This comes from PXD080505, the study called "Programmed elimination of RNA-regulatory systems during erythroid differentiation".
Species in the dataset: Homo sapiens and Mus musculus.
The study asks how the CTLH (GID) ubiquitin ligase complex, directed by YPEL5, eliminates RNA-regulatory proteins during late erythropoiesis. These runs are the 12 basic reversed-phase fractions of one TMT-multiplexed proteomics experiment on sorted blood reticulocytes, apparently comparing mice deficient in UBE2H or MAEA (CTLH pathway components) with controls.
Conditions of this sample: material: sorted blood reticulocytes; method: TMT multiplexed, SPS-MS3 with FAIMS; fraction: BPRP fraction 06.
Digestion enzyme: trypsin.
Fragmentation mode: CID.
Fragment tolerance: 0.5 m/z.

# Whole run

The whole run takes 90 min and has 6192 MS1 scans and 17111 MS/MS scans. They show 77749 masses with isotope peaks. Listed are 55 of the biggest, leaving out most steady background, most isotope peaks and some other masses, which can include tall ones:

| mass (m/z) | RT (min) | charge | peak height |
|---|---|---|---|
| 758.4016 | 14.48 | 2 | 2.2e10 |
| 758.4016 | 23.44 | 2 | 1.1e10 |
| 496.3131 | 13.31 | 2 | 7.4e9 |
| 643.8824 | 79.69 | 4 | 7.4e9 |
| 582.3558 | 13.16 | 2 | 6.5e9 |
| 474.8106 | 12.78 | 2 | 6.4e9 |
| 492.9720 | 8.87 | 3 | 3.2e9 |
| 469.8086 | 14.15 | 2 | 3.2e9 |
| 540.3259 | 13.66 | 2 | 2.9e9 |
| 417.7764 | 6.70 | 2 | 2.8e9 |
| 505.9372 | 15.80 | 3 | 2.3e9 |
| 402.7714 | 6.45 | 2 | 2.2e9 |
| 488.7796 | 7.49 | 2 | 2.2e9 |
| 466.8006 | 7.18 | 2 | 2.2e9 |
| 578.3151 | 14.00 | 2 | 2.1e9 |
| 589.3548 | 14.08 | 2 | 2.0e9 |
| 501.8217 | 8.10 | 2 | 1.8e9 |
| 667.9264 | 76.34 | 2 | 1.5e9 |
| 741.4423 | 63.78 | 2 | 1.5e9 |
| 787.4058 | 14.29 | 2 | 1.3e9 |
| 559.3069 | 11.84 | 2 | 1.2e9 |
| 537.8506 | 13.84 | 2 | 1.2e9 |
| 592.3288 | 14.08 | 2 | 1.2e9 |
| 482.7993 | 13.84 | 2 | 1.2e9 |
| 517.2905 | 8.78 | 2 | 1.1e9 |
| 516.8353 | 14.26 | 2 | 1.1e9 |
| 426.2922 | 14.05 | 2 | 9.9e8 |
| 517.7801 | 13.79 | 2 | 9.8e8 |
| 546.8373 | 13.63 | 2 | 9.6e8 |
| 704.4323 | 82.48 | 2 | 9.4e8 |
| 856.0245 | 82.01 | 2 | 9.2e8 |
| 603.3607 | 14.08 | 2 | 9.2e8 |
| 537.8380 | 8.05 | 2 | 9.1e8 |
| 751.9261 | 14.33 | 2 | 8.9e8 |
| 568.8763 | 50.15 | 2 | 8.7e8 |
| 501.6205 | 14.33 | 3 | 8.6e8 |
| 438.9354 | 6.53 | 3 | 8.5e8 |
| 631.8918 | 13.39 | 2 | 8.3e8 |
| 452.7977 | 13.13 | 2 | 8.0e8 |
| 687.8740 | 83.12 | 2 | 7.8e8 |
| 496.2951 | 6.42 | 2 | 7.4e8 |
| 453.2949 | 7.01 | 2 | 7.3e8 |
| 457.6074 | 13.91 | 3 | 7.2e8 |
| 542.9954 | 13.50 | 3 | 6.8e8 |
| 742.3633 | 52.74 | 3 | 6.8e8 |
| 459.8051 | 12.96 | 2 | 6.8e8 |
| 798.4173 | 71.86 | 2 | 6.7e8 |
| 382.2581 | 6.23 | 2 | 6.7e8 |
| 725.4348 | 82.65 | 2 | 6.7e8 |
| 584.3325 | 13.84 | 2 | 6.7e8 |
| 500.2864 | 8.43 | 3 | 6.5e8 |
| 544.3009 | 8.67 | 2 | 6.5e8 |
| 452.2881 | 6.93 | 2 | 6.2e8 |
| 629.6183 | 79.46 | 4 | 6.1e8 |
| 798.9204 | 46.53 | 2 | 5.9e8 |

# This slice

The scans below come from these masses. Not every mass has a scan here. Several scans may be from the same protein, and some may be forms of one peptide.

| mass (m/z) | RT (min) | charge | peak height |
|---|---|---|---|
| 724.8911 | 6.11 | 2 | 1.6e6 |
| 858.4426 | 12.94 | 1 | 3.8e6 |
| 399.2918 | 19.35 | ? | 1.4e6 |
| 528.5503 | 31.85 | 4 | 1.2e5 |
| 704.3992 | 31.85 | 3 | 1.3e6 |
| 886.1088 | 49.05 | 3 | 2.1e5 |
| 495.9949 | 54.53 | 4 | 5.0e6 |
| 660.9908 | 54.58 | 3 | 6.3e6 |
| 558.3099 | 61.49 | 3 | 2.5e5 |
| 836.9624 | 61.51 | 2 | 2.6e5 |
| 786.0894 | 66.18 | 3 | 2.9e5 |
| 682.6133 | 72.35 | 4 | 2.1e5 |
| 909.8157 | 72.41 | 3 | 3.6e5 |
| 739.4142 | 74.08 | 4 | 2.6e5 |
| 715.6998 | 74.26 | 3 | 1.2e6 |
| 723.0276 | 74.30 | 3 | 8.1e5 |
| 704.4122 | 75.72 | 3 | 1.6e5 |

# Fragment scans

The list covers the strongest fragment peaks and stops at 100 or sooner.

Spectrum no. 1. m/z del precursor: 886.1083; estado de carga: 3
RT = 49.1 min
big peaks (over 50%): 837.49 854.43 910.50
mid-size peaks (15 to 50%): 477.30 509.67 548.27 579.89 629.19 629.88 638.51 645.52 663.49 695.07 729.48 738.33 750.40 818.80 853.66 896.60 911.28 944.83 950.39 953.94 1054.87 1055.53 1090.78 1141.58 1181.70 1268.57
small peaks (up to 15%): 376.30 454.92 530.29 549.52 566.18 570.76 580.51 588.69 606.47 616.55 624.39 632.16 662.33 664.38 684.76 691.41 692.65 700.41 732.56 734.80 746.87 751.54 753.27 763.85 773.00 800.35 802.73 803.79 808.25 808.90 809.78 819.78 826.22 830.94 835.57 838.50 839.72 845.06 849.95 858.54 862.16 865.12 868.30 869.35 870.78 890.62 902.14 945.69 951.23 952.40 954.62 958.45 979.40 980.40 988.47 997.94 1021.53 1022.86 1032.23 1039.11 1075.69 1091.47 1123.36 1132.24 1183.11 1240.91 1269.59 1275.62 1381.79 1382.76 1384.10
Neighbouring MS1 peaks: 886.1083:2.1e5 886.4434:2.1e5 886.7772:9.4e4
Best candidate: [TMT6plex]-DFTC[Carbamidomethyl]HQGTVLSC[Carbamidomethyl]AISSDATK[TMT6plex]
Conf.: very strong, 99%
Competing matches: none
Protein: Apoptotic protease-activating factor 1 (Apaf1, O88879)
Fragment annotation: 376.30: y1; 477.30: y2; 509.67: b6++; 530.29: y3-H2O; 548.27: y3; 638.51: b9++; 663.49: y4; 664.38: y4 M+1; 691.41: y11++; 695.07: b10++; 729.48: b11-H2O++; 738.33: b11++; 750.40: y5; 751.54: y5 M+1; 753.27: b4; 837.49: y6; 838.50: y6 M+1; 845.06: b13-H2O++; 853.66: b13++; 910.50: b14++; 950.39: y7; 953.94: b15++; 988.47: b16-H2O++; 997.94: b16++; 1021.53: y8; 1054.87: b17++; 1090.78: b18++; 1132.24: b19-H2O++; 1181.70: y9; 1268.57: y10; 1269.59: y10 M+1; 1275.62: b9; 1381.79: y11; 1382.76: y11 M+1

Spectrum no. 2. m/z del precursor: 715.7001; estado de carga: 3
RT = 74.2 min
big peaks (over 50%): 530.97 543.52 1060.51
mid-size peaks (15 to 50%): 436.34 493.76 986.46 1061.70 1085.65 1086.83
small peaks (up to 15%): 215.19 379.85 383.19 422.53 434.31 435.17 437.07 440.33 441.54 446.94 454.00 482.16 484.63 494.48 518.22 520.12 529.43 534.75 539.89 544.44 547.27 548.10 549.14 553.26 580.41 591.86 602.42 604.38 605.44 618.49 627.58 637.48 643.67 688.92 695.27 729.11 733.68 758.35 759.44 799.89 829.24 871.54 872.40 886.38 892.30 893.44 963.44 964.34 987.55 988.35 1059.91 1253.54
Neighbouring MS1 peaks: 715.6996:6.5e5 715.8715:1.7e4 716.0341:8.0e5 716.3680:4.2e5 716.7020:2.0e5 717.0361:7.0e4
Best candidate: [TMT6plex]-GFIGPGIDVPAPDMSTGER
Conf.: very strong, 99%
Competing matches: none
Protein: Glutamate dehydrogenase 1, mitochondrial (Glud1, P26443)
Fragment annotation: 379.85: b6++; 434.31: b2; 436.34: b7++; 446.94: y8++; 493.76: b8++; 529.43: b3-H2O; 530.97: y10++; 543.52: b9++; 547.27: b3; 548.10: b3 M+1; 580.41: y11++; 591.86: b10++; 604.38: b4; 605.44: b4 M+1; 627.58: b11++; 758.35: b6; 759.44: b6 M+1; 871.54: b7; 872.40: b7 M+1; 892.30: y8; 893.44: y8 M+1; 963.44: y9; 986.46: b8; 987.55: b8 M+1; 1060.51: y10; 1061.70: y10 M+1; 1085.65: b9; 1086.83: b9 M+1

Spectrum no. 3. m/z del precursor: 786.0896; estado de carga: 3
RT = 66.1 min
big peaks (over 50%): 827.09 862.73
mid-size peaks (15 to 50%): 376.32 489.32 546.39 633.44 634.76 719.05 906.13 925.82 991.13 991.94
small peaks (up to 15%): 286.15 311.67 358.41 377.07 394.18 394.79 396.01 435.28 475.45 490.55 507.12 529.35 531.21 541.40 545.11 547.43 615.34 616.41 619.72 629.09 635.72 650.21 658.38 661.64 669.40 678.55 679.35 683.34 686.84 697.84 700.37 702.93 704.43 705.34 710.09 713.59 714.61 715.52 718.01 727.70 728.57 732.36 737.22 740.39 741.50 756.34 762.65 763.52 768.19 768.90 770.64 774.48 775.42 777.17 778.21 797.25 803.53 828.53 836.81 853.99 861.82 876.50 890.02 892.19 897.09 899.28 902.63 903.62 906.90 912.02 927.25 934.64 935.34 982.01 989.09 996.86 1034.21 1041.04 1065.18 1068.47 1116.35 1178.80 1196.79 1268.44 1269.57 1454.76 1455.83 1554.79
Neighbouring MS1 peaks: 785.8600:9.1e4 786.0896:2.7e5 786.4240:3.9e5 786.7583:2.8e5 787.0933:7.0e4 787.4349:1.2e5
Best candidate: [TMT6plex]-AENGFQDNYSVVVASGLK[TMT6plex]
Conf.: very strong, 99%
Competing matches: none
Protein: Dual E2 ubiquitin-conjugating enzyme/E3 ubiquitin-protein ligase BIRC6 (Birc6, O88738)
Fragment annotation: 376.32: y1; 489.32: y2; 545.11: y9++; 546.39: y3; 547.43: y3 M+1; 615.34: y4-H2O; 616.41: y4-H2O M+1; 633.44: y4; 634.76: b9++; 669.40: b10-H2O++; 678.55: b10++; 704.43: y5; 705.34: y5 M+1; 719.05: b11-H2O++; 727.70: b11++; 803.53: y6; 827.09: b13++; 862.73: b14++; 897.09: b15-H2O++; 902.63: y7; 903.62: y7 M+1; 906.13: b15++; 925.82: b16-H2O++; 934.64: b16++; 982.01: b17-H2O++; 991.13: b17++; 1268.44: b9; 1269.57: b9 M+1; 1454.76: b11; 1455.83: b11 M+1

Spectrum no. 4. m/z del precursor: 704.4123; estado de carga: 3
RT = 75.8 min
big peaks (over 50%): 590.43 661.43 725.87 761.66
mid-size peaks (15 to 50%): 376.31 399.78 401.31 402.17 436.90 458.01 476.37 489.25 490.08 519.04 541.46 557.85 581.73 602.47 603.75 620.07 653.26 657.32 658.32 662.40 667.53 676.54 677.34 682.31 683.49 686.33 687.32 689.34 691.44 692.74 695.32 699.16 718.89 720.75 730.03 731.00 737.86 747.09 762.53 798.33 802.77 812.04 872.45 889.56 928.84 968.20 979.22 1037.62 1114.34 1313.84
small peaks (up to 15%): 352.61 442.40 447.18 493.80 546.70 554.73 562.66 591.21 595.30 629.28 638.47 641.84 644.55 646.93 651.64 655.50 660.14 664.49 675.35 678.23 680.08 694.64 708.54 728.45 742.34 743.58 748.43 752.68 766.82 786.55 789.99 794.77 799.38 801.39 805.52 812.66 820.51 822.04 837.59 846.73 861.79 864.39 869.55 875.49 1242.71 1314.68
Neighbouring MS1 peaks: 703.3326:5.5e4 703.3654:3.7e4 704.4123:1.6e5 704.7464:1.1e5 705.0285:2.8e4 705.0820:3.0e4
Best candidate: [TMT6plex]-TSALQAALEQAHATLK[TMT6plex]
Conf.: very strong, 99%
Competing matches: none
Protein: Centrosome-associated protein CEP250 (Cep250, Q60952)
Fragment annotation: 376.31: y1; 399.78: y5++; 489.25: y2 or b3; 557.85: b9++; 590.43: y3; 602.47: b4; 657.32: b11++; 661.43: y4; 662.40: y4 M+1; 691.44: y11++; 725.87: b12++; 761.66: b13++; 798.33: y5; 799.38: y5 M+1; 801.39: b6; 812.04: y13++ or b14++; 869.55: y6; 872.45: b7; 1242.71: b10; 1313.84: b11; 1314.68: b11 M+1

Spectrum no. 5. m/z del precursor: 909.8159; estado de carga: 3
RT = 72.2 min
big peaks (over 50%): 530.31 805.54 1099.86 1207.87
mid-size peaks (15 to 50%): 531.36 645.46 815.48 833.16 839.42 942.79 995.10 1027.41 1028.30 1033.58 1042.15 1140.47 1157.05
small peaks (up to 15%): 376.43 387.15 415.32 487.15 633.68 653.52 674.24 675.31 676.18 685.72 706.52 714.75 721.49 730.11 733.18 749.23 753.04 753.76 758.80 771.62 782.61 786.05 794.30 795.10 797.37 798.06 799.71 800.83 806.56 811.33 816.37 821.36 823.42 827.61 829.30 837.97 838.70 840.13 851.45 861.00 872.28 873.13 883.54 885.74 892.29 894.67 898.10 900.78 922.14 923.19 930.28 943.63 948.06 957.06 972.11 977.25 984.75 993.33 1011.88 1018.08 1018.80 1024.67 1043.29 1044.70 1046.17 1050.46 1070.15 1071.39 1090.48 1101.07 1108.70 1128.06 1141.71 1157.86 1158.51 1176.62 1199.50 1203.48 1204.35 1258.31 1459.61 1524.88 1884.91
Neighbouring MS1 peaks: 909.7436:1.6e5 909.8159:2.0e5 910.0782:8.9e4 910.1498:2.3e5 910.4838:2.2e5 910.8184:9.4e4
Best candidate: VLTPTQVMNRPSSISWDGLDPGK[TMT6plex]
Conf.: very strong, 99%
Competing matches: none
Protein: Phosphatidylethanolamine-binding protein 1 (Pebp1, P70296)
Fragment annotation: 376.43: y1; 415.32: y2-H2O; 530.31: y3; 531.36: y3 M+1; 645.46: y4; 706.52: b13++; 794.30: y13++; 805.54: y20+++; 815.48: y6; 816.37: y6 M+1; 839.42: y21+++; 930.28: y7; 948.06: b17-H2O++; 957.06: b17++; 995.10: y16++; 1042.15: b19++; 1044.70: y17++; 1090.48: b20-H2O++; 1099.86: b20++; 1108.70: y18++; 1140.47: b10; 1176.62: b22++; 1203.48: y9; 1204.35: y9 M+1; 1207.87: y20++; 1258.31: y21++; 1524.88: b14

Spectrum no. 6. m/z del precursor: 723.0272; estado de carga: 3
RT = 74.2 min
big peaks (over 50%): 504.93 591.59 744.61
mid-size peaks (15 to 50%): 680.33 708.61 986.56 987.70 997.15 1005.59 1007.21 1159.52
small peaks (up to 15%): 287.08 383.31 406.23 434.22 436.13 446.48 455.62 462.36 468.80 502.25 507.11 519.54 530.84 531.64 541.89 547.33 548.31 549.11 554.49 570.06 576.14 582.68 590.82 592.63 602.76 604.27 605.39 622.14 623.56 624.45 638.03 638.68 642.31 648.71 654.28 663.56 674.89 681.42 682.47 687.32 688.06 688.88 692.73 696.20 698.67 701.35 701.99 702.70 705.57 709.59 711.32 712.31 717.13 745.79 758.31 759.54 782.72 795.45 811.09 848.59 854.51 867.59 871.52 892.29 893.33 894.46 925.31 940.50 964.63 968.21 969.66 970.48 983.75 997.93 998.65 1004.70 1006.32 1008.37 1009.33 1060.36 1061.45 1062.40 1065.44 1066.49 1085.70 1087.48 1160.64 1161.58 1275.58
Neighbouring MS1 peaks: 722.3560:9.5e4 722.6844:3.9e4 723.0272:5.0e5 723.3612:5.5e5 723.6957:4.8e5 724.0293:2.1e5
Compared with scan 2, this peptide measures about 21.98 Da heavier. Recurring here: that scan's b2, b3, b4, b7, y8, y10 and y10++. Moved by the same mass, divided by the ion's charge: scan 2's b8++ to 504.93, b9++ to 554.49, b11++ to 638.68.
Best candidate: [TMT6plex]-GFIGPGIDVPAPDMSTGER with a sodium ion in place of a proton (+21.982 Da) (unlocalised)
Conf.: strong, 90%
Competing matches: none
Protein: Glutamate dehydrogenase 1, mitochondrial (Glud1, P26443)
Fragment annotation: 406.23: a2; 434.22: b2; 504.93: b8++; 530.84: y10++; 547.33: b3; 548.31: b3 M+1; 554.49: b9++; 604.27: b4; 605.39: b4 M+1; 638.68: b11++; 680.33: y6; 681.42: y6 M+1; 701.35: b5; 744.61: b13++; 811.09: y16++; 871.52: b7; 892.29: y8; 893.33: y8 M+1; 997.15: b18++; 1060.36: y10; 1159.52: y11; 1160.64: y11 M+1; 1275.58: b11

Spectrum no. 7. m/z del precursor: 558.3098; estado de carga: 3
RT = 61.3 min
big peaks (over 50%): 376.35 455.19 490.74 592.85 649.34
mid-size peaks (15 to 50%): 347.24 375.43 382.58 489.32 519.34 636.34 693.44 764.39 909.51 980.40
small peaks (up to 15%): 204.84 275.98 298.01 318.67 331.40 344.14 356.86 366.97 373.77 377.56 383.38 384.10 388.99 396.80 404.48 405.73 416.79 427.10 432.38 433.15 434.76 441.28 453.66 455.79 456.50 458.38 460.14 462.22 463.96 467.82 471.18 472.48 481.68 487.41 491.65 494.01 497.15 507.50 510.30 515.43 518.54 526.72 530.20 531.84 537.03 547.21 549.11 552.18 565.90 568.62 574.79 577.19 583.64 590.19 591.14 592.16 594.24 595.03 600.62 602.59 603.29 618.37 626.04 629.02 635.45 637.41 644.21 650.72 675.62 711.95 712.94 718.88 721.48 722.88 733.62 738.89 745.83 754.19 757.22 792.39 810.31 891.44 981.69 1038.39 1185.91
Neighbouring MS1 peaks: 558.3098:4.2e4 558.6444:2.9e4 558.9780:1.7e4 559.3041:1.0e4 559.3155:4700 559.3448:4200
Best candidate: [TMT6plex]-FSMGSAVAGM[Oxidation]LK[TMT6plex]
Conf.: very strong, 99%
Competing matches: none
Protein: Complex I assembly factor ACAD9, mitochondrial (Acad9, Q8JZN5)
Fragment annotation: 347.24: y4++; 376.35: y1; 382.58: y5++; 405.73: b6++; 432.38: y6++; 455.19: b7++; 489.32: y2; 490.74: b8++; 519.34: b9++; 552.18: precursor-H2O+++; 583.64: b10-H2O++; 592.85: b10++; 636.34: y3; 637.41: y3 M+1; 649.34: b11++ or y11++; 693.44: y4; 764.39: y5; 810.31: b6; 909.51: b7; 980.40: b8

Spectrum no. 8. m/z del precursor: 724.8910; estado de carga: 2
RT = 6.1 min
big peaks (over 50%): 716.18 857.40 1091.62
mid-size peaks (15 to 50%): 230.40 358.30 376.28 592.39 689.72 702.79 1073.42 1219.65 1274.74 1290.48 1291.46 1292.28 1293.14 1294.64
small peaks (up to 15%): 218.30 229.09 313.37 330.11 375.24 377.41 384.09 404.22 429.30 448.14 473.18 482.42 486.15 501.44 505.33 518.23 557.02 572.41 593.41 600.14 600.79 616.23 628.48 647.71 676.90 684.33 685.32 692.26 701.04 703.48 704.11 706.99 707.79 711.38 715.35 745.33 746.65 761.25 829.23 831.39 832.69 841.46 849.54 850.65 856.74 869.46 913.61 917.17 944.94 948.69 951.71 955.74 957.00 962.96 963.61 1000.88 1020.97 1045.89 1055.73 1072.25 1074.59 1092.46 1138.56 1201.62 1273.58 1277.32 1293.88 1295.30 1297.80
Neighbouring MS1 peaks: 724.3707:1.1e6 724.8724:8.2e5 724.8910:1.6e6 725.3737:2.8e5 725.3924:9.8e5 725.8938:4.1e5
Best candidate: [TMT6plex]-QQNQESEK[TMT6plex]
Conf.: very strong, 98%
Competing matches: none
Protein: Myeloid differentiation primary response protein MyD88 (Myd88, P22366)
Fragment annotation: 330.11: a1; 358.30: b1; 376.28: y1; 377.41: y1 M+1; 482.42: y6++; 486.15: b2; 505.33: y2; 572.41: a3; 592.39: y3; 593.41: y3 M+1; 703.48: y4-H2O; 711.38: b4-NH3; 716.18: precursor-H2O++; 831.39: y5-H2O; 849.54: y5; 850.65: y5 M+1; 857.40: b5; 963.61: y6; 1073.42: b7; 1074.59: b7 M+1; 1091.62: y7; 1092.46: y7 M+1

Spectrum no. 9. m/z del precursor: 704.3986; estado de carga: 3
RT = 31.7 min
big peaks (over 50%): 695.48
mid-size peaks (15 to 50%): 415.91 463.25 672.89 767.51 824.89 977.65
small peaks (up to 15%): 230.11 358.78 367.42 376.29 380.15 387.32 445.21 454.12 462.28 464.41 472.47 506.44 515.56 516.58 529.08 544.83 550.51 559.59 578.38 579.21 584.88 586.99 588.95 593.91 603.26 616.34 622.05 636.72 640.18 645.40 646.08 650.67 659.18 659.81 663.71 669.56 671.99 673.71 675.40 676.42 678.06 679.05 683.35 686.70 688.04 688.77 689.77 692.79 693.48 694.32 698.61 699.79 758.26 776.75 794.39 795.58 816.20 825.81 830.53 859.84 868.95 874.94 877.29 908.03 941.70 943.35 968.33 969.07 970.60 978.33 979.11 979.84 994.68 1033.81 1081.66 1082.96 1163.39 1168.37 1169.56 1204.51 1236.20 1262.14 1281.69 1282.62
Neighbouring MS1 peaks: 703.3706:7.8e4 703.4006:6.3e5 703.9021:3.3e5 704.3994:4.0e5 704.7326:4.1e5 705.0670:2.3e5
Best candidate: [TMT6plex]-K[TMT6plex]QDLSSSLTDDSK[TMT6plex]
Conf.: very strong, 99%
Competing matches: none
Protein: Dual E2 ubiquitin-conjugating enzyme/E3 ubiquitin-protein ligase BIRC6 (Birc6, O88738)
Fragment annotation: 376.29: y1; 415.91: b3++; 463.25: y2; 464.41: y2 M+1; 472.47: b4++; 559.59: b6++ or a1; 578.38: y3; 579.21: y3 M+1; 603.26: b7++; 650.67: b8-H2O++; 659.81: b8++; 676.42: y4-NH3; 693.48: y4; 694.32: y4 M+1; 767.51: b10++; 794.39: y5; 795.58: y5 M+1; 824.89: b11++; 830.53: b3; 977.65: y7-NH3; 994.68: y7; 1081.66: y8; 1281.69: y10; 1282.62: y10 M+1

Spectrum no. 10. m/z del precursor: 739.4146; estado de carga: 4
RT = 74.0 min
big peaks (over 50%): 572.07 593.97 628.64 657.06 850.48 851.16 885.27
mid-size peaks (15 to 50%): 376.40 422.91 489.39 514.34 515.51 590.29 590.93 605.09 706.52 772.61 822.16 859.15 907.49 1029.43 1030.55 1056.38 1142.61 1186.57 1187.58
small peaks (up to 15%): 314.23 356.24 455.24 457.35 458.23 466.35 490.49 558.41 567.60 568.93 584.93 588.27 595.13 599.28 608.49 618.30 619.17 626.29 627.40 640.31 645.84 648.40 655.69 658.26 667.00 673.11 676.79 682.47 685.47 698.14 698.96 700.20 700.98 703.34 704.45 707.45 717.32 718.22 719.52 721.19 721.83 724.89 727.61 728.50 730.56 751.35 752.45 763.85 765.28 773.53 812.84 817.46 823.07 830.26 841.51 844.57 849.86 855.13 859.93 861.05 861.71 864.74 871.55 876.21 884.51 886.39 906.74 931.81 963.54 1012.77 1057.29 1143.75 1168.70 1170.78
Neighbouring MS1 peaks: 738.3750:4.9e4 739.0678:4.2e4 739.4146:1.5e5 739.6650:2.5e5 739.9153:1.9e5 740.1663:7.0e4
Best candidate: [TMT6plex]-ETQYYDILGVK[TMT6plex]PSASPEEIK[TMT6plex]
Conf.: very strong, 99%
Competing matches: none
Protein: DnaJ homolog subfamily A member 4 (Dnaja4, Q9JMC3)
Fragment annotation: 376.40: y1; 422.91: y5++; 489.39: y2; 490.49: y2 M+1; 588.27: b3; 593.97: y9++; 605.09: y13+++; 618.30: y3; 657.06: b9++; 706.52: b10++; 751.35: b4; 752.45: b4 M+1; 772.61: y10++; 822.16: y11++; 844.57: y5; 850.48: y12++; 885.27: b11++; 907.49: y13++; 963.54: y14++; 1012.77: b14++; 1029.43: b6; 1030.55: b6 M+1; 1056.38: b15++; 1142.61: b7; 1143.75: b7 M+1; 1186.57: y9; 1187.58: y9 M+1

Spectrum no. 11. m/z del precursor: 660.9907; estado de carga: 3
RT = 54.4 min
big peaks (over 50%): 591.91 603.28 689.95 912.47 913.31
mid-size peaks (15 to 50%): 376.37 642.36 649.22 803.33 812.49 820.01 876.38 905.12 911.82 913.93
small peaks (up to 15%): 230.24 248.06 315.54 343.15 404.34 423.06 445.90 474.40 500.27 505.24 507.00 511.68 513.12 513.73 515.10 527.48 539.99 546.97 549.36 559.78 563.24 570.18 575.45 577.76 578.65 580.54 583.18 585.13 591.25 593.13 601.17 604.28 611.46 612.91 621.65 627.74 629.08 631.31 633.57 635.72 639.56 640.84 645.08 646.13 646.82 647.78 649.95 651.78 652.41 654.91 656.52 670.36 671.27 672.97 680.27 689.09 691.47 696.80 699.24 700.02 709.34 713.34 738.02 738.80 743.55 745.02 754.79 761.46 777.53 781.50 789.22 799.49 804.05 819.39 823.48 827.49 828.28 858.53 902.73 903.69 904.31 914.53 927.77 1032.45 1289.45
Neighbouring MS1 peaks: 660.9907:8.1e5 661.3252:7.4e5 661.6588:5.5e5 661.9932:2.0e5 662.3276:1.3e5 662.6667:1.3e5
Best candidate: [TMT6plex]-LMESHGFEEYMK[TMT6plex], carrying a sodium ion in place of a proton (+21.982 Da) at an undetermined site
Conf.: strong, 90%
Competing matches: none
Protein: Fatty acid-binding protein 5 (Fabp5, Q05816)
Fragment annotation: 343.15: b1; 376.37: y1; 474.40: b2; 507.00: y2 or b7-H2O++; 549.36: y6++; 577.76: y7++; 591.91: b8++; 603.28: b3; 604.28: b3 M+1; 646.13: y8++; 654.91: precursor-H2O+++; 670.36: y3; 671.27: y3 M+1; 689.95: y9++; 738.02: b10++; 799.49: y4; 803.33: b11++; 820.01: y11++; 827.49: b5

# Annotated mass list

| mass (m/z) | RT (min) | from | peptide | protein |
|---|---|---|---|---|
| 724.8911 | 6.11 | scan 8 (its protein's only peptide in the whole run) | [TMT6plex]-QQNQESEK[TMT6plex] | Myd88 (rests on one peptide) |
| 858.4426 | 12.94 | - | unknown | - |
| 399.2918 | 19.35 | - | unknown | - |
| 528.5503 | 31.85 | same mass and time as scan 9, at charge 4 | [TMT6plex]-K[TMT6plex]QDLSSSLTDDSK[TMT6plex] | Birc6 |
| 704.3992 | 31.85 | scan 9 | [TMT6plex]-K[TMT6plex]QDLSSSLTDDSK[TMT6plex] | Birc6 |
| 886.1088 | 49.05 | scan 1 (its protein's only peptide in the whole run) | [TMT6plex]-DFTC[Carbamidomethyl]HQGTVLSC[Carbamidomethyl]AISSDATK[TMT6plex] | Apaf1 (rests on one peptide) |
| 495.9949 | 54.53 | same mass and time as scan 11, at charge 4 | [TMT6plex]-LMESHGFEEYMK[TMT6plex], carrying a sodium ion in place of a proton (+21.982 Da) at an undetermined site | Fabp5 |
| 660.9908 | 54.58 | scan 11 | [TMT6plex]-LMESHGFEEYMK[TMT6plex] with a sodium ion in place of a proton (+21.982 Da); the site is not settled | Fabp5 |
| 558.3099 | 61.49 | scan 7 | [TMT6plex]-FSMGSAVAGM[Oxidation]LK[TMT6plex] | Acad9 |
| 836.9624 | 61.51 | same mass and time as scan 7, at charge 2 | [TMT6plex]-FSMGSAVAGM[Oxidation]LK[TMT6plex] | Acad9 |
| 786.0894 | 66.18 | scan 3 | [TMT6plex]-AENGFQDNYSVVVASGLK[TMT6plex] | Birc6 |
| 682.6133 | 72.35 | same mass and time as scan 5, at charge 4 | VLTPTQVMNRPSSISWDGLDPGK[TMT6plex] | Pebp1 |
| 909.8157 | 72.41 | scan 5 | VLTPTQVMNRPSSISWDGLDPGK[TMT6plex] | Pebp1 |
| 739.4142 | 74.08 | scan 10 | [TMT6plex]-ETQYYDILGVK[TMT6plex]PSASPEEIK[TMT6plex] | Dnaja4 |
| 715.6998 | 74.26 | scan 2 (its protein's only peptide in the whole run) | [TMT6plex]-GFIGPGIDVPAPDMSTGER | Glud1 (rests on one peptide) |
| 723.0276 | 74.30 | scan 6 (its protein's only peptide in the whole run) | [TMT6plex]-GFIGPGIDVPAPDMSTGER with a sodium ion in place of a proton (+21.982 Da); the site is not settled | Glud1 (rests on one peptide) |
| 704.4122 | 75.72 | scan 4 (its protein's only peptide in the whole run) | [TMT6plex]-TSALQAALEQAHATLK[TMT6plex] | Cep250 (rests on one peptide) |

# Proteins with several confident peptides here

- Scans 3 and 9: 2 peptides of Dual E2 ubiquitin-conjugating enzyme/E3 ubiquitin-protein ligase BIRC6 (Birc6, O88738). These scans cover residues 3608-3620 and 3927-3944 of its 4882 residues.